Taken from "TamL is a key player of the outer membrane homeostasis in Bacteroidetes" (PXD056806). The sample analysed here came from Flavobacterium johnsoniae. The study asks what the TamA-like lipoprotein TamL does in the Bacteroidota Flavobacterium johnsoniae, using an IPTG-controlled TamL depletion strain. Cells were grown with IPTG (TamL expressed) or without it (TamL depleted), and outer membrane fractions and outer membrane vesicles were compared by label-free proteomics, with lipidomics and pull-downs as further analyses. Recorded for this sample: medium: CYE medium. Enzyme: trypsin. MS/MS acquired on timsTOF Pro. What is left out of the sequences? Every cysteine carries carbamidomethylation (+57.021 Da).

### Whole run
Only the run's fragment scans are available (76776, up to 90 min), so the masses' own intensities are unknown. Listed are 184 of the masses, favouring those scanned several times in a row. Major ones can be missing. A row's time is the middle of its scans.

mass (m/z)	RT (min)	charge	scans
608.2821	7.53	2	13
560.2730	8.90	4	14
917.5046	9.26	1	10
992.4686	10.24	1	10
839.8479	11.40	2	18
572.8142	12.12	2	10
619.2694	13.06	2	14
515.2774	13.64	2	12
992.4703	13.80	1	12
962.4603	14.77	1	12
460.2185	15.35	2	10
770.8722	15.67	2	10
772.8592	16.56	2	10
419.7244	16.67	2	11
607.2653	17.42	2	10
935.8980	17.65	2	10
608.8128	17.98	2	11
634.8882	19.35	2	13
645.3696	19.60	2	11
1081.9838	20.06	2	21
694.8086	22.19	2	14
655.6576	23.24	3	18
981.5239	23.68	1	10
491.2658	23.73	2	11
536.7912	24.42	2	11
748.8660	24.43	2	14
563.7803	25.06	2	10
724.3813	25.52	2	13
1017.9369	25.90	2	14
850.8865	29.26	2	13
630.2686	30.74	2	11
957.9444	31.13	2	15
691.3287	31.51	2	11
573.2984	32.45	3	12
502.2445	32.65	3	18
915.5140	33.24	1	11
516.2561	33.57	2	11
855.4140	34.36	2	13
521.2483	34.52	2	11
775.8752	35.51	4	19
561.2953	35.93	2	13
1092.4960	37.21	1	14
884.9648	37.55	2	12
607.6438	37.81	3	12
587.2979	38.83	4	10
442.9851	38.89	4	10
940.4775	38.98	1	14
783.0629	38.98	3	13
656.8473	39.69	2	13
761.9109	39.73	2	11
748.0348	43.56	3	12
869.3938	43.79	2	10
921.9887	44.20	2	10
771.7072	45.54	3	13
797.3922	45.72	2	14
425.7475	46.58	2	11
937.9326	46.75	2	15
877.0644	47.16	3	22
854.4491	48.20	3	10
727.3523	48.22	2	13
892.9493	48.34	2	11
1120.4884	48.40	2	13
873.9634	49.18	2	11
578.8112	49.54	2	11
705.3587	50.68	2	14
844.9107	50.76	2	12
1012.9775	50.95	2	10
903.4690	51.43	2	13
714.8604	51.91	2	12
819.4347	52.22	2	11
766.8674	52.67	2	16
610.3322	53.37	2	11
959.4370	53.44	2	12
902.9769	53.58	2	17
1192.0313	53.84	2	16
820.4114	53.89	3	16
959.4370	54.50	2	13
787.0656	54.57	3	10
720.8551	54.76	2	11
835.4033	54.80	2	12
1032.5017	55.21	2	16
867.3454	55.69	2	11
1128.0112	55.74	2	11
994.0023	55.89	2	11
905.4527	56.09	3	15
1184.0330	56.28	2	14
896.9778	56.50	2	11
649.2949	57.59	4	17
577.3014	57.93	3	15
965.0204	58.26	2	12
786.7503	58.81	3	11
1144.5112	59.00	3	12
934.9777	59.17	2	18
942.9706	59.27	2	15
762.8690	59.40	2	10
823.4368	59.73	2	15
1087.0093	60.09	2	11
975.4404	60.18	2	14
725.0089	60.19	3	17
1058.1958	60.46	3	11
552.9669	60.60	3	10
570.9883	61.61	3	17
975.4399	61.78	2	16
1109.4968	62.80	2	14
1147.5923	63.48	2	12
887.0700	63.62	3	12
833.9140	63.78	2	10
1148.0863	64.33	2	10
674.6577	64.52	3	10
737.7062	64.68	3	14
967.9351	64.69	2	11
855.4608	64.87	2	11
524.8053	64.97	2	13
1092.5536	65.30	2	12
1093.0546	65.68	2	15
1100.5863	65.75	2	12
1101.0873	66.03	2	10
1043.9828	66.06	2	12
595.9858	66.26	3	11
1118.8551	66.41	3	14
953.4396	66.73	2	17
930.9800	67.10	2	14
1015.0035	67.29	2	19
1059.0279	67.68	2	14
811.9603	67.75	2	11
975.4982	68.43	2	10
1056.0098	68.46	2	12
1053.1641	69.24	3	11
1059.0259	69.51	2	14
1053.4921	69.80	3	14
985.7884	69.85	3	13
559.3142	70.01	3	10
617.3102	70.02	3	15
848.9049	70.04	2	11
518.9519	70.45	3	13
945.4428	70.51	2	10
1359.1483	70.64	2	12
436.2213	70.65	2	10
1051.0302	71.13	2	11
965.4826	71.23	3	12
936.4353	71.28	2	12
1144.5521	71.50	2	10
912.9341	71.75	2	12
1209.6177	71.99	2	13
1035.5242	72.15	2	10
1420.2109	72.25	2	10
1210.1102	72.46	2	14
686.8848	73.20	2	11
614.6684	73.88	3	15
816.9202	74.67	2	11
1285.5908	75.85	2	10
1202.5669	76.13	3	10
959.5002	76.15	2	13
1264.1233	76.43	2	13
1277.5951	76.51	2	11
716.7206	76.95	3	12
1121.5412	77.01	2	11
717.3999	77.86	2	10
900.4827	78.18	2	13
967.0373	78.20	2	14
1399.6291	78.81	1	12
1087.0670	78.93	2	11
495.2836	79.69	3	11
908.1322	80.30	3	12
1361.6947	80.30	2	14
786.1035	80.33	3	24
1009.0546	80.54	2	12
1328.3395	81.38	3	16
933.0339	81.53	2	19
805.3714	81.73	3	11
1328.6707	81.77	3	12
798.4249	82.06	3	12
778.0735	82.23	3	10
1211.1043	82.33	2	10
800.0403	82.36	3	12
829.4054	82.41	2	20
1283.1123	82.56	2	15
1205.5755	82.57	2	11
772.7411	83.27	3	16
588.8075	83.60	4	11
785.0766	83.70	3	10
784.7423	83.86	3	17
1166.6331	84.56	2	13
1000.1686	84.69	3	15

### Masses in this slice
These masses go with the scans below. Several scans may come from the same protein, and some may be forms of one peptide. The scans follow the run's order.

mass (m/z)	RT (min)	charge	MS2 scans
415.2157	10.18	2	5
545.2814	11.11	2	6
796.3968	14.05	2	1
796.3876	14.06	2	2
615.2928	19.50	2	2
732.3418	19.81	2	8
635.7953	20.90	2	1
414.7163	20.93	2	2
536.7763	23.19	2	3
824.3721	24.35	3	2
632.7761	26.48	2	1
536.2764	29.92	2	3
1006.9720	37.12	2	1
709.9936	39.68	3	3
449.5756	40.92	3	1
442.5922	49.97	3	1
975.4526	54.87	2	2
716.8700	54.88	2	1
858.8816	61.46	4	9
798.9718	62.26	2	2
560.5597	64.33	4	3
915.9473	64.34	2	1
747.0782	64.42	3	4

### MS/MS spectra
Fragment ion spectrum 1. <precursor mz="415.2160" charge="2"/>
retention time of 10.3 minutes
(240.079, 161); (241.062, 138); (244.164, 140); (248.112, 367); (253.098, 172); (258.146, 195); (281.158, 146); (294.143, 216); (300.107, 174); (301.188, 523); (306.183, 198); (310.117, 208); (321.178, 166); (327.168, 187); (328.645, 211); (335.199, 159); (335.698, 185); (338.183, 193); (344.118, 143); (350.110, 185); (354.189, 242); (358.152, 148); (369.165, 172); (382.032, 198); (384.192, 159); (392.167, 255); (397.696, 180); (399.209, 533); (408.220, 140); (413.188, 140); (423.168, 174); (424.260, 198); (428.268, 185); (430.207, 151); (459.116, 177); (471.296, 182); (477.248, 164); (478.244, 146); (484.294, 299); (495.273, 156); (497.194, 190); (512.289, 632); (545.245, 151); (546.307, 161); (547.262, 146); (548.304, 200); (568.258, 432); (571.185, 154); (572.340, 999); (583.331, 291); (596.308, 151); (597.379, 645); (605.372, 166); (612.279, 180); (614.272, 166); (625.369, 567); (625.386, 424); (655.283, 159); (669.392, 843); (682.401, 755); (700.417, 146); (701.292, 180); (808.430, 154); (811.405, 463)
Best candidate: CPTVAGPK
Conf.: near certain, 99%
Protein: OmpA/MotB domain protein (Fjoh_0697, A5FM39)
Assignments:
- 244.164: y2+
- 301.188: y3+
- 471.296: y5+
- 572.340: y6+
- 669.392: y7+
- 335.199: y7++
- 240.079: b2-H2O+
- 568.258: b6-H2O+

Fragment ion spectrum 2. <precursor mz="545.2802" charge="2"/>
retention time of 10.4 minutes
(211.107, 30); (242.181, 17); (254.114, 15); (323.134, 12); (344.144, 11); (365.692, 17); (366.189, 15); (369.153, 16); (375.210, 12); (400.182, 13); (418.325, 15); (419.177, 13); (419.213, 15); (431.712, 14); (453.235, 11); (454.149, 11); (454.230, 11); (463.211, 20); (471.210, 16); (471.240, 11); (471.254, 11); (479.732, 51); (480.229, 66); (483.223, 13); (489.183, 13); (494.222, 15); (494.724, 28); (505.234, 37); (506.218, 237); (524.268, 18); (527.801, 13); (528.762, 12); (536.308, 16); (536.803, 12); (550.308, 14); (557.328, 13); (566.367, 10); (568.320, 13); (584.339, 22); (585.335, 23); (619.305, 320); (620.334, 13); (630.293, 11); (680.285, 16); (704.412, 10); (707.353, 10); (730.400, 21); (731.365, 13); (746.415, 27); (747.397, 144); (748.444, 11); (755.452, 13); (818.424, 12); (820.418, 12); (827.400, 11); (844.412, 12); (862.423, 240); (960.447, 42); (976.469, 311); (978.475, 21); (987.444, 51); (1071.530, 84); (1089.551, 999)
Best candidate: INDKLSQ(deam)DR
Conf.: very likely, 95%
Protein: OmpA/MotB domain protein (Fjoh_0697, A5FM39)
Assignments:
- 506.218: y4+
- 619.305: y5+
- 747.397: y6+
- 862.423: y7+
- 431.712: y7++
- 976.469: y8+
- 471.254: b4+
- 584.339: b5+
- 365.692: y6-NH3++
- 844.412: y7-H2O+
- 479.732: y8-H2O++
- 480.229: y8-NH3++
- 211.107: b2-NH3+
- 454.230: b4-NH3+
- 1089.551: p+

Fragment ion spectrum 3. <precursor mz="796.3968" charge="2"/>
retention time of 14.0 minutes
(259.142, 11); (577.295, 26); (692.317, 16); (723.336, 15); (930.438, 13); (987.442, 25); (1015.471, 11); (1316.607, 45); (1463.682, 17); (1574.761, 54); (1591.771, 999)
Best candidate: KFSIEGHTDNTGSAK
Conf.: very likely, 90%
Protein: OmpA/MotB domain protein (Fjoh_0697, A5FM39)
Assignments:
- 577.295: y6+
- 692.317: y7+
- 930.438: y9+
- 987.442: y10+
- 1316.607: y13+
- 1463.682: y14+
- 1015.471: b9+
- 723.336: b14++
- 259.142: b2-NH3+
- 1591.771: p+

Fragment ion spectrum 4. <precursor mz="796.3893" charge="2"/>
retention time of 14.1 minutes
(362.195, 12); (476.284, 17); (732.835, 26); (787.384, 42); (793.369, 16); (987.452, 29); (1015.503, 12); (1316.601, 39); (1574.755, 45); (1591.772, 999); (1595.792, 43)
Best candidate: KFSIEGHTDNTGSAK
Conf.: very likely, 90%
Protein: OmpA/MotB domain protein (Fjoh_0697, A5FM39)
Assignments:
- 793.369: y8+
- 987.452: y10+
- 1316.601: y13+
- 476.284: b4+
- 1015.503: b9+
- 787.384: p-H2O++
- 1591.772: p+

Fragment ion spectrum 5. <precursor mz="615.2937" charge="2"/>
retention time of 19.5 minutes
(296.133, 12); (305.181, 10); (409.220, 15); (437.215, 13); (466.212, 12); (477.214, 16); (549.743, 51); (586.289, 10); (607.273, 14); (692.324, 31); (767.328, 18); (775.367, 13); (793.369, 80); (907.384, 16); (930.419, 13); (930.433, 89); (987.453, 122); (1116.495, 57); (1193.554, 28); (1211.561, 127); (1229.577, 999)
Relative to scan 3, the neutral mass is about 362.21 Da lighter. Shared peaks include that scan's y7+, y9+ and y10+.
Best candidate: IEGHTDNTGSAK
Conf.: near certain, 99%
Protein: OmpA/MotB domain protein (Fjoh_0697, A5FM39)
Assignments:
- 305.181: y3+
- 692.324: y7+
- 793.369: y8+
- 930.433: y9+
- 987.453: y10+
- 1116.495: y11+
- 437.215: b4+
- 767.328: b7+
- 775.367: y8-H2O+
- 549.743: y11-H2O++
- 907.384: b9-H2O+
- 409.220: a4+
- 1229.577: p+
- 296.133: int. GHT

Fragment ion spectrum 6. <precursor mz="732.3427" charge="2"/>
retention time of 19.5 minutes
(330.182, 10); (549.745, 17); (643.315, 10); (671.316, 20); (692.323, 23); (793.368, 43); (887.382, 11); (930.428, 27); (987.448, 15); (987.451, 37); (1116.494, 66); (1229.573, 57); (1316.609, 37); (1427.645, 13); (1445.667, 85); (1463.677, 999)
Compared with scan 4, this peptide measures about 128.09 Da lighter. Recurring here: that scan's y8+, y10+ and y13+.
Best candidate: FSIEGHTDNTGSAK
Conf.: near certain, 99%
Protein: OmpA/MotB domain protein (Fjoh_0697, A5FM39)
Assignments:
- 692.323: y7+
- 793.368: y8+
- 930.428: y9+
- 987.448: y10+
- 1116.494: y11+
- 1229.573: y12+
- 1316.609: y13+
- 671.316: b6+
- 887.382: b8+
- 549.745: y11-H2O++
- 330.182: b3-H2O+
- 1463.677: p+

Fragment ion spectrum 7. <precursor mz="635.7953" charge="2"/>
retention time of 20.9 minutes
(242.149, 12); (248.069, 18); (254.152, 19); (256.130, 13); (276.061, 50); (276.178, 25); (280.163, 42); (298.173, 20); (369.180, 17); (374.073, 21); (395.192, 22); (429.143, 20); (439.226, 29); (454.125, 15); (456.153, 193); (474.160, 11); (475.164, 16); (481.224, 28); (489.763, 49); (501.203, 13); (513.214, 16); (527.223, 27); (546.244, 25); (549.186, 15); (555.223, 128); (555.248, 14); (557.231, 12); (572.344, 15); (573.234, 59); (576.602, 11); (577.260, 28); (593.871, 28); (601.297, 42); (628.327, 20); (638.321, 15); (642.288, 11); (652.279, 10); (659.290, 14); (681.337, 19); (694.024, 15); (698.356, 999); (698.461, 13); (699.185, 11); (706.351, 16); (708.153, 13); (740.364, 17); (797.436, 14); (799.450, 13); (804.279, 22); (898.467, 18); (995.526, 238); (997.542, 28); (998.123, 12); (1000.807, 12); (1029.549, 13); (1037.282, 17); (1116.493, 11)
Best candidate: DCPTVPGPASNR
Conf.: very likely, 90%
Protein: OmpA/MotB domain protein (Fjoh_0697, A5FM39)
Assignments:
- 601.297: y6+
- 698.356: y7+
- 797.436: y8+
- 898.467: y9+
- 995.526: y10+
- 276.061: b2+
- 474.160: b4+
- 573.234: b5+
- 681.337: y7-NH3+
- 489.763: y10-NH3++
- 456.153: b4-H2O+
- 555.223: b5-H2O+
- 652.279: b6-H2O+
- 248.069: a2+
- 256.130: int. PAS
- 280.163: int. PTV-H2O
- 298.173: int. PTV

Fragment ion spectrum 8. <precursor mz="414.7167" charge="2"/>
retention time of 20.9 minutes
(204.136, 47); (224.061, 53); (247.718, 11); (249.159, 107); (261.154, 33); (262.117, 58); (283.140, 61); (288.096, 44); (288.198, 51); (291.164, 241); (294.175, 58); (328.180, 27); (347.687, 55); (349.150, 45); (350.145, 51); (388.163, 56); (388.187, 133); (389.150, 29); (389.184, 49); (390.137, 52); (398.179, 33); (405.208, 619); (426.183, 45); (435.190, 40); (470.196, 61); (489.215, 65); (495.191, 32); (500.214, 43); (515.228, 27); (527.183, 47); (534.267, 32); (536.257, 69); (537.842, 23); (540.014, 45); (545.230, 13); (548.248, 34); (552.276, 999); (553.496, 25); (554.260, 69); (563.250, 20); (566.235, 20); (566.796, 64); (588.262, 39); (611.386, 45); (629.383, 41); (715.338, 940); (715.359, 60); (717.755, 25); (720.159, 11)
Best candidate: IYFNSGK
Conf.: near certain, 99%
Protein: OmpA/MotB domain protein (Fjoh_0697, A5FM39)
Assignments:
- 204.136: y2+
- 291.164: y3+
- 405.208: y4+
- 552.276: y5+
- 715.338: y6+
- 534.267: y5-H2O+
- 249.159: a2+
- 262.117: int. FN
- 349.150: int. FNS

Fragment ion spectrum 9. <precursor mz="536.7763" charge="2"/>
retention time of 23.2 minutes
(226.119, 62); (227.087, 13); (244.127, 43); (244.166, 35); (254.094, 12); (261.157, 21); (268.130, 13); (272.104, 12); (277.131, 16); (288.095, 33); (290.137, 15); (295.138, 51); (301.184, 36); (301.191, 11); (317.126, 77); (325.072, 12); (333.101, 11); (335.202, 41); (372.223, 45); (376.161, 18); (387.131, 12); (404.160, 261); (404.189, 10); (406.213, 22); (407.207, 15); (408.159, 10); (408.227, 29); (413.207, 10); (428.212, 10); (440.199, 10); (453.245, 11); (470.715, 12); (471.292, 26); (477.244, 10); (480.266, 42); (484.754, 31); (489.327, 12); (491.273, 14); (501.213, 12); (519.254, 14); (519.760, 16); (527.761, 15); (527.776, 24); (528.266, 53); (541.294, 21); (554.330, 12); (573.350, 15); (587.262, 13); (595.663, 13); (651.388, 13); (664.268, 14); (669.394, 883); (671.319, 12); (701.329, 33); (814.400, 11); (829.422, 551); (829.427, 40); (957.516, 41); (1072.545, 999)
Compared with scan 1, this peptide measures about 243.12 Da heavier. Shared peaks include that scan's y2+, y3+, y5+, y7+ and y7++.
Best candidate: DKCPTVAGPK
Conf.: near certain, 99%
Protein: OmpA/MotB domain protein (Fjoh_0697, A5FM39)
Assignments:
- 244.166: y2+
- 301.184: y3+
- 372.223: y4+
- 471.292: y5+
- 669.394: y7+
- 335.202: y7++
- 829.422: y8+
- 957.516: y9+
- 244.127: b2+
- 404.160: b3+
- 501.213: b4+
- 701.329: b6+
- 554.330: y6-H2O+
- 651.388: y7-H2O+
- 406.213: y8-H2O++
- 226.119: b2-H2O+
- 387.131: b3-NH3+
- 376.161: a3+
- 527.776: p-H2O++
- 528.266: p-NH3++
- 1072.545: p+

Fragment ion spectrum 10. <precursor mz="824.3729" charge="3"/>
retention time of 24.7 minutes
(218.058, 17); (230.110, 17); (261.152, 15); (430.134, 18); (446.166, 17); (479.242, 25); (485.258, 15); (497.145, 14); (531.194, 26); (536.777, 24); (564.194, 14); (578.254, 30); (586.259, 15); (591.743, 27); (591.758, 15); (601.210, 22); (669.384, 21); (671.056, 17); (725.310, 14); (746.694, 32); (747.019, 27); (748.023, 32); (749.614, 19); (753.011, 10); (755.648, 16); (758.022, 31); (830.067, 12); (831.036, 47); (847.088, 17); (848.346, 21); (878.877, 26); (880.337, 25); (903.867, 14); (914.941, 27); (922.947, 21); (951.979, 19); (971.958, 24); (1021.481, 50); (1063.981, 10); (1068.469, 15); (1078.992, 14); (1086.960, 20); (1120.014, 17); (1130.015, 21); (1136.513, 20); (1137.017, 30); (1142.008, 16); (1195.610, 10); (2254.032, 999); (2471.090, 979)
Best candidate: GCPDTDGDGIAD(-h2o)KDDKCPTVAGPK
Conf.: long shot, 10%
Not ruled out: GCPDTDGDGIADKD(-h2o)DKCPTVAGPK [long shot, 10%]; GCPDTD(-h2o)GDGIADKDDKCPTVAGPK [long shot, 10%]; GCPDTDGD(-h2o)GIADKDDKCPTVAGPK [long shot, 10%]
The peaks do not settle the modification site.
Protein: OmpA/MotB domain protein (Fjoh_0697, A5FM39), if the peptide is right
Assignments (top candidate):
- 669.384: y7+
- 536.777: y10++
- 1021.481: y20++
- 1078.992: y21++
- 2254.032: y22+
- 218.058: b2+
- 430.134: b4+
- 531.194: b5+
- 2471.090: p+
- 601.210: int. PDTDGD

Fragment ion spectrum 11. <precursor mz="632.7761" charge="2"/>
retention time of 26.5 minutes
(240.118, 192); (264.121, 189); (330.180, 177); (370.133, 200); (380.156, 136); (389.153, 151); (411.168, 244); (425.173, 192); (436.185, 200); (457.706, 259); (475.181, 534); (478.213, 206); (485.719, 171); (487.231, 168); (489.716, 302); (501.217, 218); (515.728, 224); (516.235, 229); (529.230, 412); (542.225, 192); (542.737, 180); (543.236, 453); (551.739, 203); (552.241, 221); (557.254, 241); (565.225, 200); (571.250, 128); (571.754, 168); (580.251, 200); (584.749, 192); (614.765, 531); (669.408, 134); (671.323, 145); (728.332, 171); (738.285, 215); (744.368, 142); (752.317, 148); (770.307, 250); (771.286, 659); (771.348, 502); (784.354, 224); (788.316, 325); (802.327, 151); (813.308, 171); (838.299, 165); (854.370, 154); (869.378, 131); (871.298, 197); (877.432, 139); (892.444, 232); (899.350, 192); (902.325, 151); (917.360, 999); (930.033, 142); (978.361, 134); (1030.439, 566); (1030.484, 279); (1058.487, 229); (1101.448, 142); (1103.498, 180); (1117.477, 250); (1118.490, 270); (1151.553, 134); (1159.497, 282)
Against scan 6, this peptide measures about 199.13 Da lighter. The peaks in common include that scan's b6+. Shifted by that mass: that scan's y10+ to 788.316 (y8+ here), y11+ to 917.360 (y9+ here), y12+ to 1030.439 (y10+ here), y13+ to 1117.477 (y11+ here).
Best candidate: FSIEGHTDNTGS
Conf.: near certain, 99%
Protein: OmpA/MotB domain protein (Fjoh_0697, A5FM39)
Assignments:
- 264.121: y3+
- 788.316: y8+
- 917.360: y9+
- 1030.439: y10+
- 515.728: y10++
- 1117.477: y11+
- 671.323: b6+
- 501.217: b9++
- 551.739: b10++
- 1159.497: b11+
- 580.251: b11++
- 475.181: y5-H2O+
- 770.307: y8-H2O+
- 771.286: y8-NH3+
- 899.350: y9-H2O+
- 330.180: b3-H2O+
- 869.378: b8-H2O+
- 542.737: b10-H2O++
- 543.236: b10-NH3++
- 571.250: b11-H2O++
- 552.241: b10++ M+1
- 571.754: b11-H2O++ M+1
- 1118.490: y11+ M+1

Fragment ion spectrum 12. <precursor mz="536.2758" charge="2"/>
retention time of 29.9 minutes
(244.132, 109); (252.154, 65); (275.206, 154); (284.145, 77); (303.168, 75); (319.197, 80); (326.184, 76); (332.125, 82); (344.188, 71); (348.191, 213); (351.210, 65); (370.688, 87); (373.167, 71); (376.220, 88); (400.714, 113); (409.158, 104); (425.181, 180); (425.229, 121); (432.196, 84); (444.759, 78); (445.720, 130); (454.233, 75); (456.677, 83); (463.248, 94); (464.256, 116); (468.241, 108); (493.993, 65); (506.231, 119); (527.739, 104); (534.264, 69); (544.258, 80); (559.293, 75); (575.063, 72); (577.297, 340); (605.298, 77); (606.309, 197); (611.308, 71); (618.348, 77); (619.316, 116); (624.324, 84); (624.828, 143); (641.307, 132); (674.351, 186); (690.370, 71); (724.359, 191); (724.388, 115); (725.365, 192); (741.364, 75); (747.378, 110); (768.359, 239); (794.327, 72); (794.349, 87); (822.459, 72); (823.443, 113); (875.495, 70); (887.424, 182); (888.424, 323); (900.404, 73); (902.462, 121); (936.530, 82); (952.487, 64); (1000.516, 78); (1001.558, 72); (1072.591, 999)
Best candidate: AIYFNSGKAT
Conf.: near certain, 99%
Protein: OmpA/MotB domain protein (Fjoh_0697, A5FM39)
Assignments:
- 319.197: y3+
- 376.220: y4+
- 463.248: y5+
- 577.297: y6+
- 724.359: y7+
- 887.424: y8+
- 1000.516: y9+
- 348.191: b3+
- 952.487: b9+
- 559.293: y6-H2O+
- 468.241: b9-NH3++

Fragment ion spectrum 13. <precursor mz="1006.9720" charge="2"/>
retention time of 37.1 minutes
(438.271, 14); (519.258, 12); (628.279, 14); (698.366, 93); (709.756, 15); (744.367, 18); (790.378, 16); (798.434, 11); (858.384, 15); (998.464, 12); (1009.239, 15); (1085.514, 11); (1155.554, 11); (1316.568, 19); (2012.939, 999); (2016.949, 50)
Best candidate: GVLDKDDDCPTVPGPASNR
Conf.: toss-up, 60%
Protein: OmpA/MotB domain protein (Fjoh_0697, A5FM39), if the peptide is right
Assignments:
- 698.366: y7+
- 1155.554: y11+
- 858.384: b8+
- 998.464: p-NH3++
- 2012.939: p+

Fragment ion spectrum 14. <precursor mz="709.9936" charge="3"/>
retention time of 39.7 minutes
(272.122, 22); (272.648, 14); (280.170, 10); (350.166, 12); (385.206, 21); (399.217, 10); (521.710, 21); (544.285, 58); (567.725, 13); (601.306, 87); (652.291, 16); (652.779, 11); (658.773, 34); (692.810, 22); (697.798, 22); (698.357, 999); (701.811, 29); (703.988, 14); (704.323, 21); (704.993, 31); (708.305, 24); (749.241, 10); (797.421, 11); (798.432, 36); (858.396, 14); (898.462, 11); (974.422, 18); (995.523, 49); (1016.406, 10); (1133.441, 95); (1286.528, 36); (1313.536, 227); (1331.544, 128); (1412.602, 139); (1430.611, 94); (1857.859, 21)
Compared with scan 7, the neutral mass is about 857.38 Da heavier. The peaks in common include that scan's y6+, y7+, y8+, y9+ and y10+. Moved by the same mass: scan 7's b2+ to 1133.441 (b10+ here), b4+ to 1331.544 (b12+ here), b5+ to 1430.611 (b13+ here).
Best candidate: DGVLDKDDDCPTVPGPASNR
Conf.: very likely, 90%
Protein: OmpA/MotB domain protein (Fjoh_0697, A5FM39)
Assignments:
- 544.285: y5+
- 272.648: y5++
- 601.306: y6+
- 698.357: y7+
- 797.421: y8+
- 399.217: y8++
- 898.462: y9+
- 995.523: y10+
- 272.122: b3+
- 385.206: b4+
- 858.396: b8+
- 1133.441: b10+
- 1331.544: b12+
- 1430.611: b13+
- 1313.536: b12-H2O+
- 1412.602: b13-H2O+
- 703.988: p-H2O+++
- 704.323: p-NH3+++

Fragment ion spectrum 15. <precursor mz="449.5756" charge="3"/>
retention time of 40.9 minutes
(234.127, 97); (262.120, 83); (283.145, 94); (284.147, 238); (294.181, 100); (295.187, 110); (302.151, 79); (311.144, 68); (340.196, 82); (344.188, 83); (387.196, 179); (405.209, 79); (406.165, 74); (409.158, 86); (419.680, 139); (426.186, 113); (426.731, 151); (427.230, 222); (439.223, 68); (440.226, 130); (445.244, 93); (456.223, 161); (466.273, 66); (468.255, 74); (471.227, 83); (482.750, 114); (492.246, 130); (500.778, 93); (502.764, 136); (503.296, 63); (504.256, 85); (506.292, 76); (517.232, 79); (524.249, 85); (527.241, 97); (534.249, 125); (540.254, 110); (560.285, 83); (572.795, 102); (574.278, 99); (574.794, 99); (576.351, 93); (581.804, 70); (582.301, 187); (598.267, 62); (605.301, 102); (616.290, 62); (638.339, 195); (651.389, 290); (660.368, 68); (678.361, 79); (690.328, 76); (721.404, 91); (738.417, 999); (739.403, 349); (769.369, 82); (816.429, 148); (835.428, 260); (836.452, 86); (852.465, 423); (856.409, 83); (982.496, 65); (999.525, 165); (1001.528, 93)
Relative to scan 12, the neutral mass is about 275.17 Da heavier. Shifted by that mass: scan 12's y4+ to 651.389 (y6+ here), y5+ to 738.417 (y7+ here), y6+ to 852.465 (y8+ here), y7+ to 999.525 (y9+ here).
Best candidate: AIYFNSGKATFK
Conf.: near certain, 99%
Protein: OmpA/MotB domain protein (Fjoh_0697, A5FM39)
Assignments:
- 294.181: y2+
- 466.273: y4+
- 651.389: y6+
- 738.417: y7+
- 852.465: y8+
- 426.731: y8++
- 999.525: y9+
- 581.804: y10++
- 638.339: y11++
- 576.351: y5-H2O+
- 835.428: y8-NH3+
- 982.496: y9-NH3+
- 572.795: y10-H2O++

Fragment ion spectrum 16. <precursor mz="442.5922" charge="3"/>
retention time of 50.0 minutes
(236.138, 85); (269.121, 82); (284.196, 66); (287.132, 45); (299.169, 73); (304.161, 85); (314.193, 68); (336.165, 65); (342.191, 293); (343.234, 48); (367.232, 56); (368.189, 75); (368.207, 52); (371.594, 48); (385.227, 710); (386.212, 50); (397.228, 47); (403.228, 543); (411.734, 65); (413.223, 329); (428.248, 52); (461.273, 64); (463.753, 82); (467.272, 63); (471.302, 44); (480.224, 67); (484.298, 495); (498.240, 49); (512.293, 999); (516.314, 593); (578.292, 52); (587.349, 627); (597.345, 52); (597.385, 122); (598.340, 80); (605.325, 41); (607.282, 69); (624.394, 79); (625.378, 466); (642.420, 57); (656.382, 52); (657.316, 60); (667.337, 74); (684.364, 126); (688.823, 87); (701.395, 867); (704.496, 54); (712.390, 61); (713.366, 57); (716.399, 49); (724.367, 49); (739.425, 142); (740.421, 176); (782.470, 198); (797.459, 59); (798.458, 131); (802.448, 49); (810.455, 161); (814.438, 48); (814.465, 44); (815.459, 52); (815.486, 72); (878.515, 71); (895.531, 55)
Best candidate: RANAVLNALVER
Conf.: near certain, 99%
Protein: OmpA/MotB domain protein (Fjoh_0697, A5FM39)
Assignments:
- 304.161: y2+
- 403.228: y3+
- 516.314: y4+
- 587.349: y5+
- 701.395: y6+
- 814.465: y7+
- 342.191: b3+
- 413.223: b4+
- 512.293: b5+
- 625.378: b6+
- 739.425: b7+
- 810.455: b8+
- 287.132: y2-NH3+
- 684.364: y6-NH3+
- 797.459: y7-NH3+
- 895.531: y8-H2O+
- 314.193: a3+
- 484.298: a5+
- 597.385: a6+
- 284.196: int. AVL
- 299.169: int. LNA

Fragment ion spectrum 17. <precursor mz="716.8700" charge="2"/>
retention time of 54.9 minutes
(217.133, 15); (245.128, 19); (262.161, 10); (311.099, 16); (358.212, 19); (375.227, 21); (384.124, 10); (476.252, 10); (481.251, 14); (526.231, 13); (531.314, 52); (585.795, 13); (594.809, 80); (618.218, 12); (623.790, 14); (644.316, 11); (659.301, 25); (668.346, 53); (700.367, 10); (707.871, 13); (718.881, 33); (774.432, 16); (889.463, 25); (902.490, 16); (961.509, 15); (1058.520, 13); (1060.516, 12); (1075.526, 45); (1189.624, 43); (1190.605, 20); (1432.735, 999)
Best candidate: PFLDADKDGVLDK
Conf.: near certain, 99%
Protein: OmpA/MotB domain protein (Fjoh_0697, A5FM39)
Assignments:
- 375.227: y3+
- 531.314: y5+
- 774.432: y7+
- 889.463: y8+
- 1075.526: y10+
- 594.809: y11++
- 668.346: y12++
- 245.128: b2+
- 358.212: b3+
- 659.301: b6+
- 1058.520: b10+
- 585.795: y11-H2O++
- 217.133: a2+
- 707.871: p-H2O++
- 1432.735: p+

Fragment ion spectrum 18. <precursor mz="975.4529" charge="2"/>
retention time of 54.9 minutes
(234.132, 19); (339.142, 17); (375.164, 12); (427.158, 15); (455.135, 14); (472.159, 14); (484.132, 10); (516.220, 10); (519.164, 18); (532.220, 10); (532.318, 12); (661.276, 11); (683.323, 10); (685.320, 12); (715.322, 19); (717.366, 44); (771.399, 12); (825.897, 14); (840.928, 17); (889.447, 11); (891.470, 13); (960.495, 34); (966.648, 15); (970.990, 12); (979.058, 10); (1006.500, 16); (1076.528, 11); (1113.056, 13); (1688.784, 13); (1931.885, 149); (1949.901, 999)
Best candidate: ENGGCPFLDADKDGVLDK
Conf.: toss-up, 60%
Protein: OmpA/MotB domain protein (Fjoh_0697, A5FM39), if the peptide is right
Assignments:
- 889.447: y8+
- 960.495: y9+
- 1688.784: b16+
- 1949.901: p+

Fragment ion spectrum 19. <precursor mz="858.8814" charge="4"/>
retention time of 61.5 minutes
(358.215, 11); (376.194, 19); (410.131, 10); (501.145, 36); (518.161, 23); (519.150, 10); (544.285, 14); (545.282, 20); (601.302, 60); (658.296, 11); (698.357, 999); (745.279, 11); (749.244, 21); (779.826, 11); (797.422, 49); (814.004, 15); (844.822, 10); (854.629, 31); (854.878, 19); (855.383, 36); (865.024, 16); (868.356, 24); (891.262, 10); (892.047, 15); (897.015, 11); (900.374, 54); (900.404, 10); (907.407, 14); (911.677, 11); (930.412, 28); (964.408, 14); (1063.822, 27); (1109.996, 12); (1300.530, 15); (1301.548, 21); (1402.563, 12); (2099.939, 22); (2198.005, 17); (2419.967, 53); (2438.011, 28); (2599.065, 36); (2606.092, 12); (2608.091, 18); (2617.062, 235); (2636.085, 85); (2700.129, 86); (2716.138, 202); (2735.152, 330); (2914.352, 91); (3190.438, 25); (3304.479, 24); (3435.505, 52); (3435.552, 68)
Against scan 14, this peptide measures about 1304.54 Da heavier. Shared peaks include that scan's y5+, y6+, y7+ and y8+. Moved by the same mass: scan 14's b12+ to 2636.085 (b24+ here), b13+ to 2735.152 (b25+ here).
Best candidate: EN(deam)GGCPFLDADKDGVLDKDDDCPTVPGPASNR
Conf.: toss-up, 55%
Protein: OmpA/MotB domain protein (Fjoh_0697, A5FM39), if the peptide is right
Assignments:
- 376.194: y3+
- 544.285: y5+
- 601.302: y6+
- 698.357: y7+
- 797.422: y8+
- 2914.352: y27+
- 519.150: b5+
- 2636.085: b24+
- 2735.152: b25+
- 501.145: b5-H2O+
- 1402.563: b13-H2O+
- 779.826: b15-H2O++
- 2419.967: b22-H2O+
- 2608.091: a24+
- 854.629: p-NH3++++
- 358.215: int. PFL
- 854.878: p-NH3++++ M+1

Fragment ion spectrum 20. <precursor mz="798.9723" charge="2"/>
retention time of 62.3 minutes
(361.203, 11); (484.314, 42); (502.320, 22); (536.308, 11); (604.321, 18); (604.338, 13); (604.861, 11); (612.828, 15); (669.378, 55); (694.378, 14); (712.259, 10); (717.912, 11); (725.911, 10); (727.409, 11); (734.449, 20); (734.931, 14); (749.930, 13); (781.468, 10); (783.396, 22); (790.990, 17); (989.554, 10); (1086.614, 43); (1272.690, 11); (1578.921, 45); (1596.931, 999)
Best candidate: ETPARLDAIKEILK
Conf.: very likely, 90%
Protein: OmpA/MotB domain protein (Fjoh_0697, A5FM39)
Assignments:
- 502.320: y4+
- 734.449: y13++
- 783.396: b7+
- 612.828: b11++
- 669.378: b12++
- 725.911: b13++
- 484.314: y4-H2O+
- 604.321: b11-NH3++
- 1596.931: p+

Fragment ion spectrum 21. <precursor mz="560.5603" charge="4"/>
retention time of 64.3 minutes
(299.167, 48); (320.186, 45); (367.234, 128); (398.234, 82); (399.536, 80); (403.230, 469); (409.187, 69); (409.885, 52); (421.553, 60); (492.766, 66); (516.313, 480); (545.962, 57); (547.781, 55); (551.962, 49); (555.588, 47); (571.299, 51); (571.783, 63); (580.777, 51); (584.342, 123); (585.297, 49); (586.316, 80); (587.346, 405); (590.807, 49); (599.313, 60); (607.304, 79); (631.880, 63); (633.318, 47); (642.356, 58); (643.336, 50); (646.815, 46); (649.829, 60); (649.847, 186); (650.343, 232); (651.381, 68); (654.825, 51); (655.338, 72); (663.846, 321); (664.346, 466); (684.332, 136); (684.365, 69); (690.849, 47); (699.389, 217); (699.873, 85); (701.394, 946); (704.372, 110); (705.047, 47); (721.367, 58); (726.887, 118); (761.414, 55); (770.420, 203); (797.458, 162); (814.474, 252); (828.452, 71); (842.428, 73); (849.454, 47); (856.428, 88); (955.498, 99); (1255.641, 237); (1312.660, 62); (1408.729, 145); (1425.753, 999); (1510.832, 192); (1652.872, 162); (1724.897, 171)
Compared with scan 16, the neutral mass is about 913.46 Da heavier. Shared peaks include scan 16's y3+, y4+, y5+, y6+ and y7+. Moved by the same mass: scan 16's b3+ to 1255.641 (b11+ here), b5+ to 1425.753 (b13+ here), b7+ to 1652.872 (b15+ here).
Best candidate: INDKLSQDRANAVLNALVER
Conf.: very likely, 90%
Protein: OmpA/MotB domain protein (Fjoh_0697, A5FM39)
Assignments:
- 403.230: y3+
- 516.313: y4+
- 587.346: y5+
- 701.394: y6+
- 814.474: y7+
- 828.452: y15++
- 584.342: b5+
- 571.299: b10++
- 1255.641: b11+
- 663.846: b12++
- 1425.753: b13+
- 1652.872: b15+
- 684.365: y6-NH3+
- 797.458: y7-NH3+
- 654.825: b12-H2O++
- 655.338: b12-NH3++
- 1408.729: b13-NH3+
- 704.372: b13-H2O++
- 761.414: b14-NH3++
- 664.346: b12++ M+1

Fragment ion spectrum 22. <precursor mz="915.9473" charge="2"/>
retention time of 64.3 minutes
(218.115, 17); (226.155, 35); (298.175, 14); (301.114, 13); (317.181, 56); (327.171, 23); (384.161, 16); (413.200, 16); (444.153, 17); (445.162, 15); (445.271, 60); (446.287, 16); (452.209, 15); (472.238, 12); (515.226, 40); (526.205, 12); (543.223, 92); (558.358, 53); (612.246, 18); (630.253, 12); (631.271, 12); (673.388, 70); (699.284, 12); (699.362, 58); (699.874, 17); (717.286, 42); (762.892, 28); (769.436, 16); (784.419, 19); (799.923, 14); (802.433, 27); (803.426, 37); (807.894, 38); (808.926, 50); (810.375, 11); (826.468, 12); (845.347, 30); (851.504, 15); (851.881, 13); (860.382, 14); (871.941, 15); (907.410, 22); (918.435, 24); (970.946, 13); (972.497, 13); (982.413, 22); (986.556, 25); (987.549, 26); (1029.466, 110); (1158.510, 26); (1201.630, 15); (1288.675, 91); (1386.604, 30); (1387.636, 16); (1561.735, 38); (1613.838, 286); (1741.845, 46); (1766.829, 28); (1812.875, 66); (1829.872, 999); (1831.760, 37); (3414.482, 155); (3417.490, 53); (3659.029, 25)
Best candidate: GCPEVSSQALEDLKVQA
Conf.: near certain, 99%
Protein: OmpA/MotB domain protein (Fjoh_0697, A5FM39)
Assignments:
- 218.115: y2+
- 317.181: y3+
- 445.271: y4+
- 558.358: y5+
- 673.388: y6+
- 802.433: y7+
- 986.556: y9+
- 1201.630: y11+
- 1288.675: y12+
- 1613.838: y15+
- 444.153: b4+
- 543.223: b5+
- 630.253: b6+
- 717.286: b7+
- 845.347: b8+
- 1029.466: b10+
- 1158.510: b11+
- 1386.604: b13+
- 1741.845: b16+
- 784.419: y7-H2O+
- 612.246: b6-H2O+
- 699.284: b7-H2O+
- 515.226: a5+
- 413.200: int. PEVS

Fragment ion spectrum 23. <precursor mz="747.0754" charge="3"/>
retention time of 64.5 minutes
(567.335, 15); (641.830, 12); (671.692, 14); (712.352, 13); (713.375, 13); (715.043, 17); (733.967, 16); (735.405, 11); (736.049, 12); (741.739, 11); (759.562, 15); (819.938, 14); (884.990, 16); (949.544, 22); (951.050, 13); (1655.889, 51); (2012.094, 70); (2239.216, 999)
Best candidate: INDKLSQDRANAVLNALVER
Conf.: toss-up, 60%
Protein: OmpA/MotB domain protein (Fjoh_0697, A5FM39), if the peptide is right
Assignments:
- 1655.889: y15+
- 884.990: y16++
- 2012.094: y18+
- 713.375: b13++
- 819.938: y15-NH3++
- 2239.216: p+

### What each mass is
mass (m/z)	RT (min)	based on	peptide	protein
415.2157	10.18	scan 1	CPTVAGPK	OmpA/MotB domain protein (A5FM39)
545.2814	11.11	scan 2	INDKLSQ(deam)DR	OmpA/MotB domain protein (A5FM39)
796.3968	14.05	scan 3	KFSIEGHTDNTGSAK	OmpA/MotB domain protein (A5FM39)
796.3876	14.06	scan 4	KFSIEGHTDNTGSAK	OmpA/MotB domain protein (A5FM39)
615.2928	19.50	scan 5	IEGHTDNTGSAK	OmpA/MotB domain protein (A5FM39)
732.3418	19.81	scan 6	FSIEGHTDNTGSAK	OmpA/MotB domain protein (A5FM39)
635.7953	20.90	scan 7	DCPTVPGPASNR	OmpA/MotB domain protein (A5FM39)
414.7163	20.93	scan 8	IYFNSGK	OmpA/MotB domain protein (A5FM39)
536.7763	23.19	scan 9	DKCPTVAGPK	OmpA/MotB domain protein (A5FM39)
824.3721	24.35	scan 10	GCPDTDGDGIAD(-h2o)KDDKCPTVAGPK (only a guess)	OmpA/MotB domain protein (A5FM39), if the peptide is right
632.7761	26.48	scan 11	FSIEGHTDNTGS	OmpA/MotB domain protein (A5FM39)
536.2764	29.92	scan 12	AIYFNSGKAT	OmpA/MotB domain protein (A5FM39)
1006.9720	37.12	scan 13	GVLDKDDDCPTVPGPASNR (uncertain)	OmpA/MotB domain protein (A5FM39), if the peptide is right
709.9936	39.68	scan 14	DGVLDKDDDCPTVPGPASNR	OmpA/MotB domain protein (A5FM39)
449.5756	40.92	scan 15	AIYFNSGKATFK	OmpA/MotB domain protein (A5FM39)
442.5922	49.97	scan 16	RANAVLNALVER	OmpA/MotB domain protein (A5FM39)
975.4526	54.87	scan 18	ENGGCPFLDADKDGVLDK (uncertain)	OmpA/MotB domain protein (A5FM39), if the peptide is right
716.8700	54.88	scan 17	PFLDADKDGVLDK	OmpA/MotB domain protein (A5FM39)
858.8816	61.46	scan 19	EN(deam)GGCPFLDADKDGVLDKDDDCPTVPGPASNR (uncertain)	OmpA/MotB domain protein (A5FM39), if the peptide is right
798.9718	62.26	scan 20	ETPARLDAIKEILK	OmpA/MotB domain protein (A5FM39)
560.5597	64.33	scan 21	INDKLSQDRANAVLNALVER	OmpA/MotB domain protein (A5FM39)
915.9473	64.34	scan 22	GCPEVSSQALEDLKVQA	OmpA/MotB domain protein (A5FM39)
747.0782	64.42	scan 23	INDKLSQDRANAVLNALVER (uncertain)	OmpA/MotB domain protein (A5FM39), if the peptide is right

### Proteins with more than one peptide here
- Scans 1, 2, 3, 4, 5, 6, 7, 8, 9, 11, 12, 14, 15, 16, 17, 20, 21 and 22: 17 peptides of OmpA/MotB domain protein (Fjoh_0697, A5FM39). These scans cover residues 312-321, 327-370, 372-383, 388-401 and 407-441 of its 487 residues. Scans 10, 13, 18, 19 and 23 may belong here too.